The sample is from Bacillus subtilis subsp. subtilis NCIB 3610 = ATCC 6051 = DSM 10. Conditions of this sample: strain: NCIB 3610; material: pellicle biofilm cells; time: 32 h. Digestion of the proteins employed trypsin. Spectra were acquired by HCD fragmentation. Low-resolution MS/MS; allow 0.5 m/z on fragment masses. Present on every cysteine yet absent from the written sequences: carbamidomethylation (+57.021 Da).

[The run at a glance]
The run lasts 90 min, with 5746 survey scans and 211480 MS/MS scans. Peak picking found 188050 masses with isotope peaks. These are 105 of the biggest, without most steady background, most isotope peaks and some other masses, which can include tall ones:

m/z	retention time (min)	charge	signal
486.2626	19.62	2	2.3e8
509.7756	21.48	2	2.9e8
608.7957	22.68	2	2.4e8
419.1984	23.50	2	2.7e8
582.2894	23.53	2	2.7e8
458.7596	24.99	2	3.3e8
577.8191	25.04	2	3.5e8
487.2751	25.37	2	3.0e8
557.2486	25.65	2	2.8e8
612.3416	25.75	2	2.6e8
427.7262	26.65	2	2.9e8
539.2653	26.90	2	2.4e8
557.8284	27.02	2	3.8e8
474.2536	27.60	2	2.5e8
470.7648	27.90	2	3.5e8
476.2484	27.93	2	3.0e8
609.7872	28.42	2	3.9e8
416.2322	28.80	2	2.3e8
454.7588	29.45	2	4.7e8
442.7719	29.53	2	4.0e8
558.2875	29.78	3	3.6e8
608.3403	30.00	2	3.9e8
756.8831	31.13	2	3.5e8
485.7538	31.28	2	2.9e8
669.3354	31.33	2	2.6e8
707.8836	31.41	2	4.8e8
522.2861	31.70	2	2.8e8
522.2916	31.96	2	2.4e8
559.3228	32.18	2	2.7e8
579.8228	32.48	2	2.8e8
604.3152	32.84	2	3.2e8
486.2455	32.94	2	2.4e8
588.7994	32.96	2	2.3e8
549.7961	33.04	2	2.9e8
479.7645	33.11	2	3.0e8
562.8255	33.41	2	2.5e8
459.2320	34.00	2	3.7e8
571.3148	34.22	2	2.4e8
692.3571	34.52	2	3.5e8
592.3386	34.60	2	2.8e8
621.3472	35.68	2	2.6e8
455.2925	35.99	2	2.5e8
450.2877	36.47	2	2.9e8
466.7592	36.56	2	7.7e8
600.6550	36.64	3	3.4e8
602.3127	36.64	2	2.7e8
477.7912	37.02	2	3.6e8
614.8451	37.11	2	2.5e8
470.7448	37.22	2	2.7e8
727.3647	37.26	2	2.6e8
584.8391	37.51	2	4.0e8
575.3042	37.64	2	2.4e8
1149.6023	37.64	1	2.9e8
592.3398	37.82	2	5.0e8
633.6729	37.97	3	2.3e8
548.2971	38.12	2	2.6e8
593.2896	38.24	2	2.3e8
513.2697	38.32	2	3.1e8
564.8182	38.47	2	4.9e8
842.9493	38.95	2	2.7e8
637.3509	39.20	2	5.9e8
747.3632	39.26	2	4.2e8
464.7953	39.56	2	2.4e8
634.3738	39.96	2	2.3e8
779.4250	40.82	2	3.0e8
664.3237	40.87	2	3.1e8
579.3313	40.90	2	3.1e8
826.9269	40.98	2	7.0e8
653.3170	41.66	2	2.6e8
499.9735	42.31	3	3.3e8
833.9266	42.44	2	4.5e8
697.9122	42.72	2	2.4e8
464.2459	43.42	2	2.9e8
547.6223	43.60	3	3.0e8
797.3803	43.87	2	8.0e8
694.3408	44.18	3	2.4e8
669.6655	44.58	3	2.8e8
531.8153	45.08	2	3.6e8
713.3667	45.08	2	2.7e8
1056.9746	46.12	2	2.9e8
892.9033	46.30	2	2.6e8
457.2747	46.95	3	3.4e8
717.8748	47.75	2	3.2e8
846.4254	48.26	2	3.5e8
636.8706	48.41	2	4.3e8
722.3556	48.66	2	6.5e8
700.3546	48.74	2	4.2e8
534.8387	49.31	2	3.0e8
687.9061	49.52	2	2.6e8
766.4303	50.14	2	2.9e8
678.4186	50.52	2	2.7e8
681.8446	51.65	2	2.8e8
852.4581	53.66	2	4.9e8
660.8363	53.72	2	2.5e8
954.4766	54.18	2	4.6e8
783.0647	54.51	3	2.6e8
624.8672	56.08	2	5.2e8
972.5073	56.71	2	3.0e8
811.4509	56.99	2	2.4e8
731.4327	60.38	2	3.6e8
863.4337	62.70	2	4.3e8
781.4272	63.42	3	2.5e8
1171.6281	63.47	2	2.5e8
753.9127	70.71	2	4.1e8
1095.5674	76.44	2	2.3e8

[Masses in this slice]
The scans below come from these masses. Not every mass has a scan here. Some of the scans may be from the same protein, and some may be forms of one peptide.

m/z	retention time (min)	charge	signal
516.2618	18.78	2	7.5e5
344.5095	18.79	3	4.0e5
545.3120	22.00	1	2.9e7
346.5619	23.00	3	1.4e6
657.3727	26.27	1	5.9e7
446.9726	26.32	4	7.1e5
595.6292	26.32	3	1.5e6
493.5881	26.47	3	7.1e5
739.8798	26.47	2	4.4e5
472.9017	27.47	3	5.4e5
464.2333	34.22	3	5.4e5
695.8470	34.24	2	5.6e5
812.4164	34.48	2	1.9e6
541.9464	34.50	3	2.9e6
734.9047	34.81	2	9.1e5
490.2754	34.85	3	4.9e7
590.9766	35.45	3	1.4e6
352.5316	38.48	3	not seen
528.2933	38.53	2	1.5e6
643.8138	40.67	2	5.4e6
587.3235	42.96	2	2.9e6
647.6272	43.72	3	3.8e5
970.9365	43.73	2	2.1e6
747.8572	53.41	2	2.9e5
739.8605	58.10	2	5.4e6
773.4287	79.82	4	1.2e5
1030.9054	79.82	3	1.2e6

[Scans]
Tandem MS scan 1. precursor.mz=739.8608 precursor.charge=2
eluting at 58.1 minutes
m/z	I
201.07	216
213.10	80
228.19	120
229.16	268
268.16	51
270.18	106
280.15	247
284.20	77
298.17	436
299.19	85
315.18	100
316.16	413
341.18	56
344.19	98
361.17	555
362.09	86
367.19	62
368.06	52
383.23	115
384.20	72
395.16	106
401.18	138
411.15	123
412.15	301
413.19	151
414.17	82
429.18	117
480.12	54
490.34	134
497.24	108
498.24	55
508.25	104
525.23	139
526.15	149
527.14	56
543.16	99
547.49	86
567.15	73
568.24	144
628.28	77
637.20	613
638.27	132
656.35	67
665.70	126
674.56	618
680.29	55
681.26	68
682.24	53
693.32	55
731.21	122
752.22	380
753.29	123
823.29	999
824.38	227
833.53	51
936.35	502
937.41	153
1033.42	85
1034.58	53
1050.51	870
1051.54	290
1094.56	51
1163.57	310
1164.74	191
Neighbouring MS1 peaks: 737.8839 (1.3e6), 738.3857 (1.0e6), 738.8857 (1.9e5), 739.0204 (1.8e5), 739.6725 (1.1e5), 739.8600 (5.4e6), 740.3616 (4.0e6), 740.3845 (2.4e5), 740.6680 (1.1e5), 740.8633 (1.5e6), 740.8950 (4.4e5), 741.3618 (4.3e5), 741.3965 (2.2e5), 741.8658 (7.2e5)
Leading candidate: MPSLNLADFEWR
Confidence: confident, 99%
From: Biotin biosynthesis cytochrome P450 (bioI, P53554)
Peak annotations: 823.29 = y6 | 1050.51 = y8 | 674.56 = y11 2+ | 637.20 = y4 | 361.17 = y2 | 936.35 = y7 | 298.17 = b3-H2O | 316.16 = b3 | 752.22 = y5 | 1163.57 = y9 | 412.15 = y6 2+ | 1051.54 = y8 isotope | 229.16 = b2 | 201.07 = a2 | 1164.74 = y9 isotope | 937.41 = y7 isotope | 526.15 = b5-NH3 | 525.23 = b5-H2O | 401.18 = a4 | 490.34 = y3 | 411.15 = b4-H2O | 753.29 = y5 isotope | 429.18 = b4 | 543.16 = b5 | 344.19 = y2-NH3 | 362.09 = y2 isotope | 1033.42 = y8-NH3 | 628.28 = a6 | 656.35 = b6 | 527.14 = b5-NH3 isotope | 1034.58 = y8-NH3 isotope

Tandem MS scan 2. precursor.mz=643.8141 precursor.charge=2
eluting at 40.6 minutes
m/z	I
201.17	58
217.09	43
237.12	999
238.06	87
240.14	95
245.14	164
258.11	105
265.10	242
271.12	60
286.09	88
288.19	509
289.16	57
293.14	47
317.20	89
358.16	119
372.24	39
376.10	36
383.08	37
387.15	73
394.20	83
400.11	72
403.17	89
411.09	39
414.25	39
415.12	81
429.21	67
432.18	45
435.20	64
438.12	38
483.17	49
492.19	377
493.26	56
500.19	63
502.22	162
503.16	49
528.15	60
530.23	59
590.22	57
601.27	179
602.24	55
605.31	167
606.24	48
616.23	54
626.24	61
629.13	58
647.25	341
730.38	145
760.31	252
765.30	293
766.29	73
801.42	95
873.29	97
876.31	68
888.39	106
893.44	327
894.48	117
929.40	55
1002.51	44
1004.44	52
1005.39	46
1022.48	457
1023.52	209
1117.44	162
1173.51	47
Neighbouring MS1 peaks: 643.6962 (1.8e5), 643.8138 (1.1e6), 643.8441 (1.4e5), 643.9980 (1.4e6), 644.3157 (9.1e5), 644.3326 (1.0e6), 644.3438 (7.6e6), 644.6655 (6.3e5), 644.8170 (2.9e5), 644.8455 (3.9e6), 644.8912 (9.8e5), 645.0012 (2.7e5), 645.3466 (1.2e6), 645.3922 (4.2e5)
Leading candidate: TYEQCIGFLR
Confidence: confident, 99%
From: Uncharacterized protein YdcI (ydcI, O31489)
Peak annotations: 237.12 = a2 | 288.19 = y2 | 1022.48 = y8 | 492.19 = y4 | 893.44 = y7 | 765.30 = y6 | 265.10 = b2 | 1023.52 = y8 isotope | 605.31 = y5 | 894.48 = y7 isotope | 394.20 = b3 | 766.29 = y6 isotope | 435.20 = y3 | 271.12 = y2-NH3 | 493.26 = y4 isotope | 1004.44 = y8-H2O | 606.24 = y5 isotope | 376.10 = b3-H2O

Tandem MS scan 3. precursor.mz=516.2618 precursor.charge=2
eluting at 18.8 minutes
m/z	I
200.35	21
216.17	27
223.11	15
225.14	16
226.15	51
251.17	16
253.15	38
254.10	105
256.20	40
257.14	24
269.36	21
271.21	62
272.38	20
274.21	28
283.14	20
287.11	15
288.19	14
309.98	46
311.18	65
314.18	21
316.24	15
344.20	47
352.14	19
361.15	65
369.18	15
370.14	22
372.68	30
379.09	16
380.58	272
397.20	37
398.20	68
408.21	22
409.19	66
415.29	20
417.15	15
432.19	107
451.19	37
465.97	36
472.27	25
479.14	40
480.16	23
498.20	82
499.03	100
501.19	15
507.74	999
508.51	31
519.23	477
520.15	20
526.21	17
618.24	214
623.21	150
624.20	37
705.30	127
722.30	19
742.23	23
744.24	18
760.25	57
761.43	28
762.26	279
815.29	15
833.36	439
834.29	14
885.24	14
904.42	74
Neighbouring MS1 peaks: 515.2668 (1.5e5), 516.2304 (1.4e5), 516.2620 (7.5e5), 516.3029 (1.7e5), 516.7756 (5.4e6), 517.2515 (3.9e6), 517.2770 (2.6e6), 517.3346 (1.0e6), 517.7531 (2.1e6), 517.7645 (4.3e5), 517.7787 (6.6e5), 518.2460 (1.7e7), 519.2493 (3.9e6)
Leading candidate: TGIHPESYK
Confidence: confident, 99%
From: Uncharacterized protein YdcI (ydcI, O31489)
Peak annotations: 380.58 = y6 2+ | 623.21 = y5 | 254.10 = b3-H2O | 409.19 = b4 | 760.25 = y6 | 309.98 = y2 | 624.20 = y5 isotope | 397.20 = y3 | 761.43 = y6 isotope | 742.23 = y6-H2O

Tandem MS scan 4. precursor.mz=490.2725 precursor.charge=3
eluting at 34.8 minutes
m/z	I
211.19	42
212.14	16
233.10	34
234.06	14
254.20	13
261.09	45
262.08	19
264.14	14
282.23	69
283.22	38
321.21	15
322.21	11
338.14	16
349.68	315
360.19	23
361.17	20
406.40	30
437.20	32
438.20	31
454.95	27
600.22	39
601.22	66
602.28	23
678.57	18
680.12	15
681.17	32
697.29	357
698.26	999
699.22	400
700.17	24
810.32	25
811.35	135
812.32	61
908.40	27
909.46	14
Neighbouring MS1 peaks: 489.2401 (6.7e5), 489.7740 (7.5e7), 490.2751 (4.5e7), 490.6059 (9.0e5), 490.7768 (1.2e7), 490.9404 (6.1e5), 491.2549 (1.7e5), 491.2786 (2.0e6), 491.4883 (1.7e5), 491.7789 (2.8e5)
Leading candidate: LGLSTEHIGTAELK
Confidence: tentative, 60%
From: Uncharacterized protein YdcI (ydcI, O31489), if the peptide is right
Peak annotations: 600.22 = y6-H2O | 908.40 = b9 | 454.95 = b9 2+ | 909.46 = b9 isotope

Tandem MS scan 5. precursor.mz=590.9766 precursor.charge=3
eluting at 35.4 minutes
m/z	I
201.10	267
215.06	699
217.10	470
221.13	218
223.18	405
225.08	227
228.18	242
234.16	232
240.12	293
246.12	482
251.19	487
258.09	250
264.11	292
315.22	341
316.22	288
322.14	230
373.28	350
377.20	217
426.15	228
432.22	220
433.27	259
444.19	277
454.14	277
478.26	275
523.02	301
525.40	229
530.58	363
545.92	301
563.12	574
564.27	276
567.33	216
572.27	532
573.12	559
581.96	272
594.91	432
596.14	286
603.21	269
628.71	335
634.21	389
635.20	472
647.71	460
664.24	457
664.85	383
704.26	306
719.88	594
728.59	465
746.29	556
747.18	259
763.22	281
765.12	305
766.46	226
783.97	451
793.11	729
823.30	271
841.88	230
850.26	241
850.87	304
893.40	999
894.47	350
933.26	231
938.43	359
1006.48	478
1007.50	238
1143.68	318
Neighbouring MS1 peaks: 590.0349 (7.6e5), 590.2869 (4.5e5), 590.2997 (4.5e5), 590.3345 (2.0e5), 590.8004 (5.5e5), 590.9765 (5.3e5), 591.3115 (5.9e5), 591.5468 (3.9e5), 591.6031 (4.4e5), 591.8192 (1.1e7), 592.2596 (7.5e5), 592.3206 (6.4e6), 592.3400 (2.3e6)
Leading candidate: ADEQAIHIFSENLRK
Confidence: confident, 99%
From: Uncharacterized protein YdcI (ydcI, O31489)
Peak annotations: 893.40 = y7 | 793.11 = y13 2+ | 746.29 = y6 | 572.27 = y9 2+ | 1006.48 = y8 | 728.59 = y12 2+ | 664.24 = y11 2+ | 894.47 = y7 isotope | 628.71 = y10 2+ | 1143.68 = y9 | 765.12 = b7 | 850.87 = y14 2+ | 444.19 = b4 | 747.18 = y6 isotope | 1007.50 = y8 isotope | 426.15 = b4-H2O | 567.33 = y14 3+

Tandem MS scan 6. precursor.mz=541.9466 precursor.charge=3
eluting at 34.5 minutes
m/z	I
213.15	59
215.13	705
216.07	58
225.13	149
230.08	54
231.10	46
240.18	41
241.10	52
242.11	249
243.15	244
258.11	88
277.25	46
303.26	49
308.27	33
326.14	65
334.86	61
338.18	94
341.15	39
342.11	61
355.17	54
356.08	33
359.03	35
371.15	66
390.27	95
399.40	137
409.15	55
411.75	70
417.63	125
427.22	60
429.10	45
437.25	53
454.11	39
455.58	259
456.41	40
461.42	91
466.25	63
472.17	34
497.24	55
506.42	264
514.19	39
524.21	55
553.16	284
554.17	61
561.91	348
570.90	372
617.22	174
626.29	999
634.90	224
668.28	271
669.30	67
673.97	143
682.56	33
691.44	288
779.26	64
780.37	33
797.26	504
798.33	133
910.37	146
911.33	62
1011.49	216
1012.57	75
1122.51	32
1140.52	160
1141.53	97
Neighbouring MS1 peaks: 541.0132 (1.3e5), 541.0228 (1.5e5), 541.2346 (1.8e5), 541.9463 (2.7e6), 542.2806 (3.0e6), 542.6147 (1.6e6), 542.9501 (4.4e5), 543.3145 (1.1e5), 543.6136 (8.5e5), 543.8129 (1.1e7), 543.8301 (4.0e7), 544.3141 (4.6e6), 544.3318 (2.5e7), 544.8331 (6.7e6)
Leading candidate: EILQETIEDSYKR
Confidence: confident, 99%
From: Uncharacterized protein YdcI (ydcI, O31489)
Peak annotations: 626.29 = y10-H2O 2+ or y10-NH3 2+ | 215.13 = a2 | 797.26 = y6 | 570.90 = y9 2+ | 561.91 = y9-H2O 2+ | 691.44 = y11 2+ | 553.16 = y4 | 668.28 = y5 | 506.42 = y8 2+ | 634.90 = y10 2+ | 1011.49 = y8 | 1140.52 = y9 | 225.13 = b2-H2O | 910.37 = y7 | 399.40 = y6 2+ | 798.33 = y6 isotope | 1141.53 = y9 isotope | 390.27 = y6-H2O 2+ | 338.18 = b3-H2O | 461.42 = y11 3+ | 1012.57 = y8 isotope | 669.30 = y5 isotope | 911.33 = y7 isotope | 554.17 = y4 isotope | 497.24 = y8-H2O 2+ | 303.26 = y2 | 277.25 = y4 2+ | 1122.51 = y9-H2O

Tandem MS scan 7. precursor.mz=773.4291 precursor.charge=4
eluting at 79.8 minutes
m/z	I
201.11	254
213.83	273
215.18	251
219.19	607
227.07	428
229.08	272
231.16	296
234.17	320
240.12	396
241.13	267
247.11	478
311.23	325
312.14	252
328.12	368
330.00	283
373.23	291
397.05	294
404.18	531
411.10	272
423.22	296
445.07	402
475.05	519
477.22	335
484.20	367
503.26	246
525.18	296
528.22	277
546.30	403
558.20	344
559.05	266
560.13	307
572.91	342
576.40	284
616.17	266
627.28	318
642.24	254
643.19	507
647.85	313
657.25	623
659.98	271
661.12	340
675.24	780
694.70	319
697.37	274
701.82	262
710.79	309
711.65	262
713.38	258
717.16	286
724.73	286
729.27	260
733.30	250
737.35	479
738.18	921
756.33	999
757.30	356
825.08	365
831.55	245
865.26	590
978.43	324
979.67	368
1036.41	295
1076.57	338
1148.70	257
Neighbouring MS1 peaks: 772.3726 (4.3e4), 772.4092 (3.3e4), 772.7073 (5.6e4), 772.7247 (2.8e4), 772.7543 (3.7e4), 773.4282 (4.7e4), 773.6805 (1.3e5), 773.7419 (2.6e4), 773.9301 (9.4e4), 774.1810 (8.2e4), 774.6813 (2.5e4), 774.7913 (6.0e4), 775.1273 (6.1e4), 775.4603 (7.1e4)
Leading candidate: FVVETVVNQVGVNVNTASAALLQYVAGLSK
Confidence: fairly confident, 90%
From: Uncharacterized protein YdcI (ydcI, O31489)
Peak annotations: 675.24 = b6 | 865.26 = y8 | 404.18 = y4 | 475.05 = y5 or b4 | 737.35 = y7 | 247.11 = b2 | 978.43 = y9 | 234.17 = y2 | 576.40 = b5 | 330.00 = y3-NH3

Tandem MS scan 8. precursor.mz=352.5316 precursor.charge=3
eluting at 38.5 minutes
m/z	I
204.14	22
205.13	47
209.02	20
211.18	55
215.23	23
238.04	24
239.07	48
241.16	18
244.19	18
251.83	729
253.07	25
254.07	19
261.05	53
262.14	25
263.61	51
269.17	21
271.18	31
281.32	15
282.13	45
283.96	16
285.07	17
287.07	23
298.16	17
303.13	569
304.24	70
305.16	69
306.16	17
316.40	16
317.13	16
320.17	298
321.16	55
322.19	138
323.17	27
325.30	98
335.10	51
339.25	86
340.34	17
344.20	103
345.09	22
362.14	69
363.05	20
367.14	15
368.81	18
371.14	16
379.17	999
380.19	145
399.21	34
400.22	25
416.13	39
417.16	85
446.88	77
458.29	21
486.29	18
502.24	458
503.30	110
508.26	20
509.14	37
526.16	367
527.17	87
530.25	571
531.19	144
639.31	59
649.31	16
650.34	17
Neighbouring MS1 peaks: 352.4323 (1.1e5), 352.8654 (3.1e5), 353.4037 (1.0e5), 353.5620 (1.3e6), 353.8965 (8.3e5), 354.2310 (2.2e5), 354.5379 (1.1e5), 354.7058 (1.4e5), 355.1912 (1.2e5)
Leading candidate: YRPLFGFR
Confidence: confident, 99%
From: Biotin biosynthesis cytochrome P450 (bioI, P53554)
Peak annotations: 379.17 = y3 | 530.25 = b4 | 303.13 = b2-NH3 | 526.16 = y4 | 320.17 = b2 or y5 2+ | 380.19 = y3 isotope | 531.19 = b4 isotope | 322.19 = y2 | 527.17 = y4 isotope | 339.25 = b5 2+ | 417.16 = b3 | 446.88 = y7 2+ | 362.14 = y3-NH3 | 639.31 = y5 | 263.61 = y4 2+ | 399.21 = b3-H2O | 363.05 = y3-NH3 isotope

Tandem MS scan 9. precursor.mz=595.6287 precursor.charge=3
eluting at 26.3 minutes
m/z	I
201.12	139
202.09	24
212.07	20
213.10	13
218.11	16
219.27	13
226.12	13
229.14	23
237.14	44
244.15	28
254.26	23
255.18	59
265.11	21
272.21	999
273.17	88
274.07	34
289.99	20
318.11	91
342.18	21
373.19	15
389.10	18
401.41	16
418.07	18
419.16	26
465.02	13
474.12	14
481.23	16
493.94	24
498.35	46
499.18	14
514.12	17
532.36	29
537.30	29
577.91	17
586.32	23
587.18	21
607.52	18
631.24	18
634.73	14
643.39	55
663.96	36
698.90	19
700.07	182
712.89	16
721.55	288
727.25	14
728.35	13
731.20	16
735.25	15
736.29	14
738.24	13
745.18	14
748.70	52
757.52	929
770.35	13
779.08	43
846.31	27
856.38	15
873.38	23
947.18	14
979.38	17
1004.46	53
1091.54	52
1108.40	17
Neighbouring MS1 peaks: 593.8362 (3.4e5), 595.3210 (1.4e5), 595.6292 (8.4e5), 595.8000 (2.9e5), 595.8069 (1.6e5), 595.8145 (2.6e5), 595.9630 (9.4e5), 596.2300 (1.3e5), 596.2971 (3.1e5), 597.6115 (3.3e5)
Leading candidate: DICEQLTRPERDPR
Confidence: fairly confident, 90%
From: Uncharacterized protein YdcI (ydcI, O31489)
Peak annotations: 272.21 = y2 | 757.52 = b12 2+ | 700.07 = b11 2+ | 201.12 = a2 | 255.18 = y2-NH3 | 779.08 = y12 2+ | 229.14 = b2 | 254.26 = y2-H2O

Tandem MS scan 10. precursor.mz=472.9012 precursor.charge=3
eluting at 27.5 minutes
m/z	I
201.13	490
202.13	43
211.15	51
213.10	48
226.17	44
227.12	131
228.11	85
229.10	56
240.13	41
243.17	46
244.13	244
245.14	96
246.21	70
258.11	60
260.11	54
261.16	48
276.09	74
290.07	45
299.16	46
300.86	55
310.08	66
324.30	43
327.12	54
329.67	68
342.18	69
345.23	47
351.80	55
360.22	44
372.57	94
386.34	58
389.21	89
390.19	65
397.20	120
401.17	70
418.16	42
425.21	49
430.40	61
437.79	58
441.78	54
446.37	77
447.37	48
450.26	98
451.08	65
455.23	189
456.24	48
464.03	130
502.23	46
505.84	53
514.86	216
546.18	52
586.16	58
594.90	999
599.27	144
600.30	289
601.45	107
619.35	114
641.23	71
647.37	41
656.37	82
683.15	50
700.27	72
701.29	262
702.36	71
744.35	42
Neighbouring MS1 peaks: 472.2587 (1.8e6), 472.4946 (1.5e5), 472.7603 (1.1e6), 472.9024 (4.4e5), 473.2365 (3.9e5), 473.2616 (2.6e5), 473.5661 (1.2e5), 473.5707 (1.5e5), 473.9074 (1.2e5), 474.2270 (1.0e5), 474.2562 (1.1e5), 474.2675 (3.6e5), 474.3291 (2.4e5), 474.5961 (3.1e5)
Leading candidate: DICEQLTRPER
Confidence: confident, 99%
From: Uncharacterized protein YdcI (ydcI, O31489)
Peak annotations: 594.90 = y9 2+ | 201.13 = a2 | 514.86 = y8 2+ | 397.20 = y9 3+ | 450.26 = y7 2+ | 389.21 = b3 | 401.17 = y3

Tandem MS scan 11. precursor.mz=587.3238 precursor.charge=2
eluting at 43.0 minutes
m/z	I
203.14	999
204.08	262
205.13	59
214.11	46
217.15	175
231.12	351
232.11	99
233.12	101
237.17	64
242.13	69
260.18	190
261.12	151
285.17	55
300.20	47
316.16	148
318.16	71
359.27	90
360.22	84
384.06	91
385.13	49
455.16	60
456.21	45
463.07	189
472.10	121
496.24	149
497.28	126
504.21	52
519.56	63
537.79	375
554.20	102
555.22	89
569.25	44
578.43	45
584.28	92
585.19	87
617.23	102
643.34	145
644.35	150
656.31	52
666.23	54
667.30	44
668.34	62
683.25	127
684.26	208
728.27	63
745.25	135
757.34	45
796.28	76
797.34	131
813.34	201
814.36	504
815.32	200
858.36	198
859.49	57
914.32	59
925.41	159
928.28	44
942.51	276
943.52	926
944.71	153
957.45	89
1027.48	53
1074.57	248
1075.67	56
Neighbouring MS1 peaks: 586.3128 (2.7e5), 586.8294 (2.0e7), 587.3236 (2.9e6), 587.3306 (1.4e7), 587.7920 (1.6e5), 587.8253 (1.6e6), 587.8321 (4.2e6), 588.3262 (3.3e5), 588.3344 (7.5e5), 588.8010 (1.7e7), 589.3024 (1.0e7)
Leading candidate: TDVLQLEDLK
Confidence: fairly confident, 90%
From: Uncharacterized protein YdcI (ydcI, O31489)
Peak annotations: 858.36 = y7 | 260.18 = y2 | 217.15 = b2 | 316.16 = b3 | 745.25 = y6 | 617.23 = y5 | 957.45 = y8 | 242.13 = y2-H2O | 728.27 = y6-NH3 | 914.32 = b8 | 859.49 = y7 isotope | 1027.48 = b9 | 504.21 = y4 | 578.43 = prec-H2O 2+

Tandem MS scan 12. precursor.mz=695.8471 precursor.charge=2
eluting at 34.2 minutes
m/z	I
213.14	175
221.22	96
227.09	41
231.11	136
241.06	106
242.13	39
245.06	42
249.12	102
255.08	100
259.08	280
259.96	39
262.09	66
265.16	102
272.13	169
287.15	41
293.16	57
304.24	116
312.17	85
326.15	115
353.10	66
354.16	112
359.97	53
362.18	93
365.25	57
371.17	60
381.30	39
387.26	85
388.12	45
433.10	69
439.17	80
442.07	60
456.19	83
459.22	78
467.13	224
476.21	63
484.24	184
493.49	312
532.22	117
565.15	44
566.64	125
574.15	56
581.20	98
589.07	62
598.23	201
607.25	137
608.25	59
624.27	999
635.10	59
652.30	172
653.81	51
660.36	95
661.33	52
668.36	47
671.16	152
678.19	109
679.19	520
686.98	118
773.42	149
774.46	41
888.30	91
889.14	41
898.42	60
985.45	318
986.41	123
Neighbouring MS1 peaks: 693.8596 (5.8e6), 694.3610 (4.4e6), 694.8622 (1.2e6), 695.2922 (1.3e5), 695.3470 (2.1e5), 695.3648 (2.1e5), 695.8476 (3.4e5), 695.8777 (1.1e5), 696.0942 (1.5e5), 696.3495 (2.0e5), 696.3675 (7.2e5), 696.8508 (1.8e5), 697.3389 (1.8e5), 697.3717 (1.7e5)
Leading candidate: EEFPDLKVEER
Confidence: confident, 99%
From: Uncharacterized protein YdcI (ydcI, O31489)
Peak annotations: 985.45 = y8 | 493.49 = y8 2+ | 259.08 = b2 | 773.42 = y6 | 231.11 = a2 | 986.41 = y8 isotope | 686.98 = prec-H2O 2+ | 532.22 = y4 | 304.24 = y2 | 241.06 = b2-H2O | 660.36 = y5 | 387.26 = y6 2+ | 433.10 = y3 | 661.33 = y5 isotope | 774.46 = y6 isotope | 287.15 = y2-NH3

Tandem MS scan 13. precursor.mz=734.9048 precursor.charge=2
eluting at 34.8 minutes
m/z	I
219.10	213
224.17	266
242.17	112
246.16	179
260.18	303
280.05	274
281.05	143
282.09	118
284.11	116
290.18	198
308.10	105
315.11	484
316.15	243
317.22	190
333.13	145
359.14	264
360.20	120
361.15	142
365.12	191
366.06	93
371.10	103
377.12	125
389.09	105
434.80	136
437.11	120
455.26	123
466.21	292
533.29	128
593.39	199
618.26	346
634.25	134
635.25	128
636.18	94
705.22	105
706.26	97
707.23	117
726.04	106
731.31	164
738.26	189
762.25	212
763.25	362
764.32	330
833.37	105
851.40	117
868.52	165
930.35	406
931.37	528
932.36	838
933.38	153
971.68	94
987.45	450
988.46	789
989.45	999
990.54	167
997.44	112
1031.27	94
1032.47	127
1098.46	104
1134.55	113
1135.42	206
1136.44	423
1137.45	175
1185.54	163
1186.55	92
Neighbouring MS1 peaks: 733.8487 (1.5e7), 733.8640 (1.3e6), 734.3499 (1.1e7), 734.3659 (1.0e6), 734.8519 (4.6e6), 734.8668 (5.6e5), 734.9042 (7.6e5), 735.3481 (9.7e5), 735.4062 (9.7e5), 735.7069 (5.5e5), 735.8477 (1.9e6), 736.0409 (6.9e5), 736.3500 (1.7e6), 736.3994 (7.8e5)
Leading candidate: LGLSTEHIGTAELK
Confidence: fairly confident, 90%
From: Uncharacterized protein YdcI (ydcI, O31489)
Peak annotations: 618.26 = y6 | 260.18 = y2 | 593.39 = y11 2+ | 738.26 = b7 | 868.52 = y8 | 731.31 = y7 | 1185.54 = y11 | 434.80 = y8 2+ | 851.40 = b8 | 284.11 = b3 | 997.44 = y9 | 242.17 = y2-H2O | 726.04 = prec-H2O 2+ | 389.09 = y3 | 833.37 = b8-H2O | 1098.46 = y10 | 371.10 = b4 | 1186.55 = y11 isotope

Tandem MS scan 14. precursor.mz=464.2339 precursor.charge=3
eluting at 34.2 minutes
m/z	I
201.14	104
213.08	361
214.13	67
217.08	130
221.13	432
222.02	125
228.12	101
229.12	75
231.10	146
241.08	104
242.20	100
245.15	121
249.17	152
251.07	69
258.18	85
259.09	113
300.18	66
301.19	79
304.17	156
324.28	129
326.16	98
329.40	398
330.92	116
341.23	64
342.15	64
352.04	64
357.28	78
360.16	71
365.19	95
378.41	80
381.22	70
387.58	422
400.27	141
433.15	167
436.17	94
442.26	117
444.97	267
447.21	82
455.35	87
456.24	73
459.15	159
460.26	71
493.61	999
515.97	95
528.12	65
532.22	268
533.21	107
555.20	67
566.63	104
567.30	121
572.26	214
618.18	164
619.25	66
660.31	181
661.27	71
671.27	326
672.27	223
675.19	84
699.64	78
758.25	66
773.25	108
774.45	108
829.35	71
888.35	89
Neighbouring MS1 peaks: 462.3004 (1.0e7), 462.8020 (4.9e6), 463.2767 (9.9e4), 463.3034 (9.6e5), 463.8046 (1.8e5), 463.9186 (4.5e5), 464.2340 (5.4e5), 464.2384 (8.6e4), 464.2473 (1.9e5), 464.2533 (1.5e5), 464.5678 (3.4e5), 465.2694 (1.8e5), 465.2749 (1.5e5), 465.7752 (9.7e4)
Same neutral mass as scan 12, at another charge and at about the same time. The peaks in common include scan 12's b2, y2, y3, y4, y5, y6 2+ and y8 2+.
Leading candidate: EEFPDLKVEER
Confidence: confident, 99%
From: Uncharacterized protein YdcI (ydcI, O31489)
Peak annotations: 493.61 = y8 2+ | 221.13 = y5 3+ | 387.58 = y6 2+ | 329.40 = y8 3+ | 532.22 = y4 | 444.97 = y7 2+ | 660.31 = y5 | 433.15 = y3 | 618.18 = b5 | 304.17 = y2 | 231.10 = a2 | 217.08 = y3 2+ | 567.30 = y9 2+ | 330.92 = y5 2+ | 259.09 = b2 | 533.21 = y4 isotope | 241.08 = b2-H2O | 888.35 = y7 | 378.41 = y9 3+ or y6-H2O 2+ | 357.28 = b6-H2O 2+ | 661.27 = y5 isotope | 619.25 = b5 isotope

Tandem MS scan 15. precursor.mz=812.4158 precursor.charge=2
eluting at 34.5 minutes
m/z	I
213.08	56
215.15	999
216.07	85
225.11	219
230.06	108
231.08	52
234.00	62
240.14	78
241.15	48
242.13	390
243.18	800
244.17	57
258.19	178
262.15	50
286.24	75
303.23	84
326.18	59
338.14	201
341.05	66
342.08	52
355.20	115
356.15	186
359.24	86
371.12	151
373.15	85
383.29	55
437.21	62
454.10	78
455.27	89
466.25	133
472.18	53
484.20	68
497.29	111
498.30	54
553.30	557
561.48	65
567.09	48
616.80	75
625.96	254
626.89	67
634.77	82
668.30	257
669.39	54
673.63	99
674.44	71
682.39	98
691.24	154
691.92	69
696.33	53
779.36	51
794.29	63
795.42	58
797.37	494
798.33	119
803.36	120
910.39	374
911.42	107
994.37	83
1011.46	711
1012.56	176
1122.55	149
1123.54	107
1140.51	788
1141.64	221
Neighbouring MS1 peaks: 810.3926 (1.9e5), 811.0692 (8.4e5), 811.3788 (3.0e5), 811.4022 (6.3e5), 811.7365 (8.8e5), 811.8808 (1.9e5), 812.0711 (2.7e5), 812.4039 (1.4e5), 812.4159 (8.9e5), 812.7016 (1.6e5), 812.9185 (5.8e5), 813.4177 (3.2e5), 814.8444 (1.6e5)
Same neutral mass as scan 6, in a different charge state and at about the same time. Recurring here: scan 6's y4, y5, y6, y7, y8, y9, y10 2+ and y11 2+.
Leading candidate: EILQETIEDSYKR
Confidence: confident, 99%
From: Uncharacterized protein YdcI (ydcI, O31489)
Peak annotations: 215.15 = a2 | 243.18 = b2 | 1140.51 = y9 | 1011.46 = y8 | 553.30 = y4 | 797.37 = y6 | 910.39 = y7 | 668.30 = y5 | 625.96 = y10-H2O 2+ | 1141.64 = y9 isotope | 225.11 = b2-H2O | 338.14 = b3-H2O | 356.15 = b3 | 1012.56 = y8 isotope | 691.24 = y11 2+ | 1122.55 = y9-H2O | 466.25 = y3 or b4-H2O | 803.36 = prec-H2O 2+ | 798.33 = y6 isotope | 497.29 = y8-H2O 2+ | 911.42 = y7 isotope | 1123.54 = y9-H2O isotope | 682.39 = y11-H2O 2+ | 303.23 = y2 | 994.37 = y8-NH3 | 634.77 = y10 2+ | 286.24 = y2-NH3 | 484.20 = b4 | 669.39 = y5 isotope | 696.33 = b6-H2O | 779.36 = y6-H2O

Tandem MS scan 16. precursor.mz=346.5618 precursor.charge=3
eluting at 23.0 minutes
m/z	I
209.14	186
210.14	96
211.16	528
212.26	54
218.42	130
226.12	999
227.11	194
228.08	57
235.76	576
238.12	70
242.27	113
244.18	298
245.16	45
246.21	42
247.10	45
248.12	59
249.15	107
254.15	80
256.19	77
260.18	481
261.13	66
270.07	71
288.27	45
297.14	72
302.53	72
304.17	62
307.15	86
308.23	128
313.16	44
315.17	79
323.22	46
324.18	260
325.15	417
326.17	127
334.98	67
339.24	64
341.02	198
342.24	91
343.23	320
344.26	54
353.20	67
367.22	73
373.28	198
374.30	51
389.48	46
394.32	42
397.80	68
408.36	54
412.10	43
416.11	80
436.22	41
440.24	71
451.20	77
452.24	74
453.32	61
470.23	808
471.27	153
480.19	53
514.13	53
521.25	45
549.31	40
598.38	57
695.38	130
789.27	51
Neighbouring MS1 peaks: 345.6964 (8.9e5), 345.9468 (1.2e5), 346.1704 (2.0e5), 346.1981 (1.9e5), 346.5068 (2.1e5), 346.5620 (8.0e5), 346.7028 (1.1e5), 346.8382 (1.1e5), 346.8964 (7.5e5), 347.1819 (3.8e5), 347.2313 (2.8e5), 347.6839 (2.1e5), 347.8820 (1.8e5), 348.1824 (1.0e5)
Leading candidate: DKVPKPLLK
Confidence: confident, 99%
From: Uncharacterized protein YdcI (ydcI, O31489)
Peak annotations: 226.12 = b2-H2O | 470.23 = y4 | 235.76 = y4 2+ | 260.18 = y2 | 325.15 = b3-H2O | 343.23 = b3 | 244.18 = b2 | 324.18 = b6-H2O 2+ | 373.28 = y3 | 471.27 = y4 isotope | 695.38 = y6 | 308.23 = y8 3+ | 242.27 = y2-H2O | 315.17 = a3 | 440.24 = b4 | 397.80 = y7 2+ | 598.38 = y5 | 374.30 = y3 isotope

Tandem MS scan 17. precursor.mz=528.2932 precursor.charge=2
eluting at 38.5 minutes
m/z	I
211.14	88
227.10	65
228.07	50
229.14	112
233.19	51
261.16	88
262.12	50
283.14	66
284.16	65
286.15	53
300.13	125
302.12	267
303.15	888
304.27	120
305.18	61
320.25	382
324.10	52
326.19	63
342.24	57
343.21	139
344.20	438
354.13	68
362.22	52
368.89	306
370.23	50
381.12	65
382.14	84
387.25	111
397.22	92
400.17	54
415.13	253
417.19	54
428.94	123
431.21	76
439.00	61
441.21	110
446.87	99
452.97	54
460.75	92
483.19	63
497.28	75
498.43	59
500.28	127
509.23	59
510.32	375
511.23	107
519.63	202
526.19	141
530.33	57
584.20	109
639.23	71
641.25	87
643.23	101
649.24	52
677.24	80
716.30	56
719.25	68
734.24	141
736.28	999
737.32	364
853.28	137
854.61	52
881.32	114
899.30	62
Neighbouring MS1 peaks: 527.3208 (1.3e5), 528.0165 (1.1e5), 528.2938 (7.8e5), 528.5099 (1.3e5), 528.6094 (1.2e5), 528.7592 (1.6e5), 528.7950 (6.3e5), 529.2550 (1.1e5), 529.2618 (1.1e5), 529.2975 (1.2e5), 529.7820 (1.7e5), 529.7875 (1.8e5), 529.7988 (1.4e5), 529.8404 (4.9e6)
Same neutral mass as scan 8, at another charge and at about the same time. The peaks in common include scan 8's b3, b4, y4, y5 and y7 2+.
Leading candidate: YRPLFGFR
Confidence: confident, 99%
From: Biotin biosynthesis cytochrome P450 (bioI, P53554)
Peak annotations: 736.28 = y6 | 320.25 = y5 2+ | 737.32 = y6 isotope | 368.89 = y6 2+ | 302.12 = b2-H2O | 526.19 = y4 | 734.24 = b6 | 881.32 = b7 | 441.21 = b7 2+ | 446.87 = y7 2+ | 677.24 = b5 | 639.23 = y5 | 719.25 = y6-NH3 | 509.23 = y4-NH3 | 530.33 = b4 | 716.30 = b6-H2O | 400.17 = b3-NH3 | 417.19 = b3 | 649.24 = a5

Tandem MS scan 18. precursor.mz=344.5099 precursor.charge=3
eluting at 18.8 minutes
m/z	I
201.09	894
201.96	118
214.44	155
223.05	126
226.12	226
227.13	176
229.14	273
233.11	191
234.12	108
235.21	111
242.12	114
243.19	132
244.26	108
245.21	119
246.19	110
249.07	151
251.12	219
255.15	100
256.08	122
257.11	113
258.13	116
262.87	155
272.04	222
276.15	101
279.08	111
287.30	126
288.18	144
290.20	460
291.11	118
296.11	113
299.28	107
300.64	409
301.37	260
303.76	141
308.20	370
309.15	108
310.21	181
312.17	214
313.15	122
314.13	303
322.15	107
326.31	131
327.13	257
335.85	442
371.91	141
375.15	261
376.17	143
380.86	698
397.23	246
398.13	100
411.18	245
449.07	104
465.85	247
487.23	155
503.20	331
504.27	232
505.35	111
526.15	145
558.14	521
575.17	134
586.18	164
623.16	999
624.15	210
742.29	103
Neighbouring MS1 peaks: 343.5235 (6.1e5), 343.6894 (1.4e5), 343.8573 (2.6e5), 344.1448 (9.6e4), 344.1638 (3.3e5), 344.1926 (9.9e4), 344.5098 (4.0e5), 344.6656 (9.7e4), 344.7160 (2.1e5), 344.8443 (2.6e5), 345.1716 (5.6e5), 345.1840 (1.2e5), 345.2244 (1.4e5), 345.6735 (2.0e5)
Same neutral mass as scan 3, at another charge and at about the same time. Recurring here: scan 3's y2, y3, y5 and y6 2+.
Leading candidate: TGIHPESYK
Confidence: confident, 98%
From: Uncharacterized protein YdcI (ydcI, O31489)
Peak annotations: 623.16 = y5 | 380.86 = y6 2+ | 465.85 = y8 2+ | 397.23 = y3 | 272.04 = b3 | 312.17 = y5 2+ | 624.15 = y5 isotope | 310.21 = y2 | 526.15 = y4

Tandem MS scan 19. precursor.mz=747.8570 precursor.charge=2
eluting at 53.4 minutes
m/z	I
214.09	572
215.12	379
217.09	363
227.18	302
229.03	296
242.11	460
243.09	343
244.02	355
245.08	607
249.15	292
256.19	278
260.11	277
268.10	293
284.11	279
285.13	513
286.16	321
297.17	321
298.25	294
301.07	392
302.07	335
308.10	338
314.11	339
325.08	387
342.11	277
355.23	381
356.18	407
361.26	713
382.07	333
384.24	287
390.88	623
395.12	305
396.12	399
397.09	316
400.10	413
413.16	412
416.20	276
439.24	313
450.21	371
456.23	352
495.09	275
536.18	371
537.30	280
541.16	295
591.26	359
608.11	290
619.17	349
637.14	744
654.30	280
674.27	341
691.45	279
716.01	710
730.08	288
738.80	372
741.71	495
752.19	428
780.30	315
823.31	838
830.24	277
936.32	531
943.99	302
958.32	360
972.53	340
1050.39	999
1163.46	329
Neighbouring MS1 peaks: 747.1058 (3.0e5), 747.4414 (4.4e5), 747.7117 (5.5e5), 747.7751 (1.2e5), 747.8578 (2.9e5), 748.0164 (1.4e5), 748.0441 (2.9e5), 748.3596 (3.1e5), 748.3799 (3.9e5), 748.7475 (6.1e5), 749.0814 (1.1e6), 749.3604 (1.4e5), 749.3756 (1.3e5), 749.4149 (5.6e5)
Relative to scan 1, this peptide measures about 15.99 Da heavier. The peaks in common include scan 1's y4, y5, y6, y7, y8, y9 and y11 2+. Shifted by that mass: scan 1's b2 to 245.08.
Leading candidate: M[Oxidation]PSLNLADFEWR
Confidence: confident, 99%
From: Biotin biosynthesis cytochrome P450 (bioI, P53554)
Peak annotations: 1050.39 = y8 | 823.31 = y6 | 637.14 = y4 | 245.08 = b2 | 936.32 = y7 | 752.19 = y5 | 738.80 = prec-H2O 2+ | 217.09 = a2 | 674.27 = y11 2+ | 1163.46 = y9 | 541.16 = b5-H2O | 654.30 = b6-H2O

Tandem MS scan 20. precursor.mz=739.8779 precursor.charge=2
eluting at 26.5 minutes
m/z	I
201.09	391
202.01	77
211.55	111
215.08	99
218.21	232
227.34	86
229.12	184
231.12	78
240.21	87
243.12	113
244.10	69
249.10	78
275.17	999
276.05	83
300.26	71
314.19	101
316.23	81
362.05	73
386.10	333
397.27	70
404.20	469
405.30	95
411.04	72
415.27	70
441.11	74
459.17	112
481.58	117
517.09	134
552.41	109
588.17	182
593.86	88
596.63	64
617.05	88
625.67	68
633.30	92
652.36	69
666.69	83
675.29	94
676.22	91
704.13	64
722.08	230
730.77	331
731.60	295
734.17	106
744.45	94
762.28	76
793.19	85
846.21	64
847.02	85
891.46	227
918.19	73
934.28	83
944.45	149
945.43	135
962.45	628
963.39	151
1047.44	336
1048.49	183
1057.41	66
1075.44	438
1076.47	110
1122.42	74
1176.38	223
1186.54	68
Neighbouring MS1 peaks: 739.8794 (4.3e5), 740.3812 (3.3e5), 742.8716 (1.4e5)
Leading candidate: EVFTREEAIEGAK
Confidence: confident, 99%
From: Uncharacterized protein YdcI (ydcI, O31489)
Peak annotations: 275.17 = y3 | 962.45 = b8 | 404.20 = y4 | 1075.44 = b9 | 201.09 = a2 | 730.77 = prec-H2O 2+ | 218.21 = y2 | 891.46 = b7 | 229.12 = b2 | 963.39 = b8 isotope | 944.45 = b8-H2O | 459.17 = b4-H2O | 1076.47 = b9 isotope | 552.41 = y10 2+ | 405.30 = y4 isotope | 744.45 = b6-H2O | 675.29 = y12 2+ | 633.30 = b5 | 762.28 = b6 | 1186.54 = b10-H2O | 1057.41 = b9-H2O

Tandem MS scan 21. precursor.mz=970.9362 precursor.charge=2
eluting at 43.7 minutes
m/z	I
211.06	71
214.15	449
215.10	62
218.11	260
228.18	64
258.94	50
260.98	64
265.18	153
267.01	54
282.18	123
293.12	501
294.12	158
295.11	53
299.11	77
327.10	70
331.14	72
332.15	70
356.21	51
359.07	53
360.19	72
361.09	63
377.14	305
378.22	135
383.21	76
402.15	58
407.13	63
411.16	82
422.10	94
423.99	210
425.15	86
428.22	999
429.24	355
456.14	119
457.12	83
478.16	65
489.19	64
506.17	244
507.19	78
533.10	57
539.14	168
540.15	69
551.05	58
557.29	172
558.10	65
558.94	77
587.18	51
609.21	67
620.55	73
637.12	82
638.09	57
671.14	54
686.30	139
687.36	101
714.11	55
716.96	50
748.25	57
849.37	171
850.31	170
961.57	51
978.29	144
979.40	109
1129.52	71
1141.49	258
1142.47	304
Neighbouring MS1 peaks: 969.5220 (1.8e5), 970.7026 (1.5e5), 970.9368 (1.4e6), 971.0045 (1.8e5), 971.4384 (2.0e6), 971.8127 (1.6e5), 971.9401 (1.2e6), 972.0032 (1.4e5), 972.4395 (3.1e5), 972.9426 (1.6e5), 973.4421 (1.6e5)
Leading candidate: NVYEMYYEYEEPIAK
Confidence: confident, 99%
From: Uncharacterized protein YdcI (ydcI, O31489)
Peak annotations: 428.22 = y4 | 214.15 = b2 | 429.24 = y4 isotope | 377.14 = b3 | 218.11 = y2 | 1141.49 = y9 | 506.17 = b4 | 557.29 = y5 | 849.37 = y7 | 978.29 = y8 | 686.30 = y6 | 979.40 = y8 isotope | 637.12 = b5 | 411.16 = y4-NH3 | 507.19 = b4 isotope | 360.19 = b3-NH3 | 331.14 = y3 | 609.21 = a5 | 558.10 = y5 isotope | 478.16 = a4 | 489.19 = b4-NH3 | 359.07 = b3-H2O

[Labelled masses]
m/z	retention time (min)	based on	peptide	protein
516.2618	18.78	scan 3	TGIHPESYK	ydcI
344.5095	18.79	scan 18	TGIHPESYK	ydcI
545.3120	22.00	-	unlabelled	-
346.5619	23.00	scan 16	DKVPKPLLK	ydcI
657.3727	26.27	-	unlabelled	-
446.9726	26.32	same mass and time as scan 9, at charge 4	DICEQLTRPERDPR	ydcI
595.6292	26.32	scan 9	DICEQLTRPERDPR	ydcI
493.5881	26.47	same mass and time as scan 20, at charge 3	EVFTREEAIEGAK	ydcI
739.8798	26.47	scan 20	EVFTREEAIEGAK	ydcI
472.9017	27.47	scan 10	DICEQLTRPER	ydcI
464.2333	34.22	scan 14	EEFPDLKVEER	ydcI
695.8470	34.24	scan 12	EEFPDLKVEER	ydcI
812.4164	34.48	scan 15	EILQETIEDSYKR	ydcI
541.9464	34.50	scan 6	EILQETIEDSYKR	ydcI
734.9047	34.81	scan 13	LGLSTEHIGTAELK	ydcI
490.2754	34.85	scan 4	LGLSTEHIGTAELK (uncertain)	ydcI, if the peptide is right
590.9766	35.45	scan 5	ADEQAIHIFSENLRK	ydcI
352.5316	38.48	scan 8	YRPLFGFR	bioI
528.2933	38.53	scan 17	YRPLFGFR	bioI
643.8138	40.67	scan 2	TYEQCIGFLR	ydcI
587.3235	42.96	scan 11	TDVLQLEDLK	ydcI
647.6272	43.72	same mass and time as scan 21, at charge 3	NVYEMYYEYEEPIAK	ydcI
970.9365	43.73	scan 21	NVYEMYYEYEEPIAK	ydcI
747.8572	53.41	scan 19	M[Oxidation]PSLNLADFEWR	bioI
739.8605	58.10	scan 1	MPSLNLADFEWR	bioI
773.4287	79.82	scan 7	FVVETVVNQVGVNVNTASAALLQYVAGLSK	ydcI
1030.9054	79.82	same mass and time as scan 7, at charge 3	FVVETVVNQVGVNVNTASAALLQYVAGLSK	ydcI

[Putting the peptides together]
- Scans 1, 8, 17 and 19: 2 peptides of Biotin biosynthesis cytochrome P450 (bioI, P53554). These scans cover residues 366-385 of its 395 residues.
- Scans 2, 3, 5, 6, 7, 9, 10, 11, 12, 13, 14, 15, 16, 18, 20 and 21: 13 peptides of Uncharacterized protein YdcI (ydcI, O31489). These scans cover residues 153-165, 206-220, 267-279, 297-311, 426-436, 480-509, 541-550, 561-569, 578-591 and 615-647 of its 719 residues. Scan 4 may belong here too.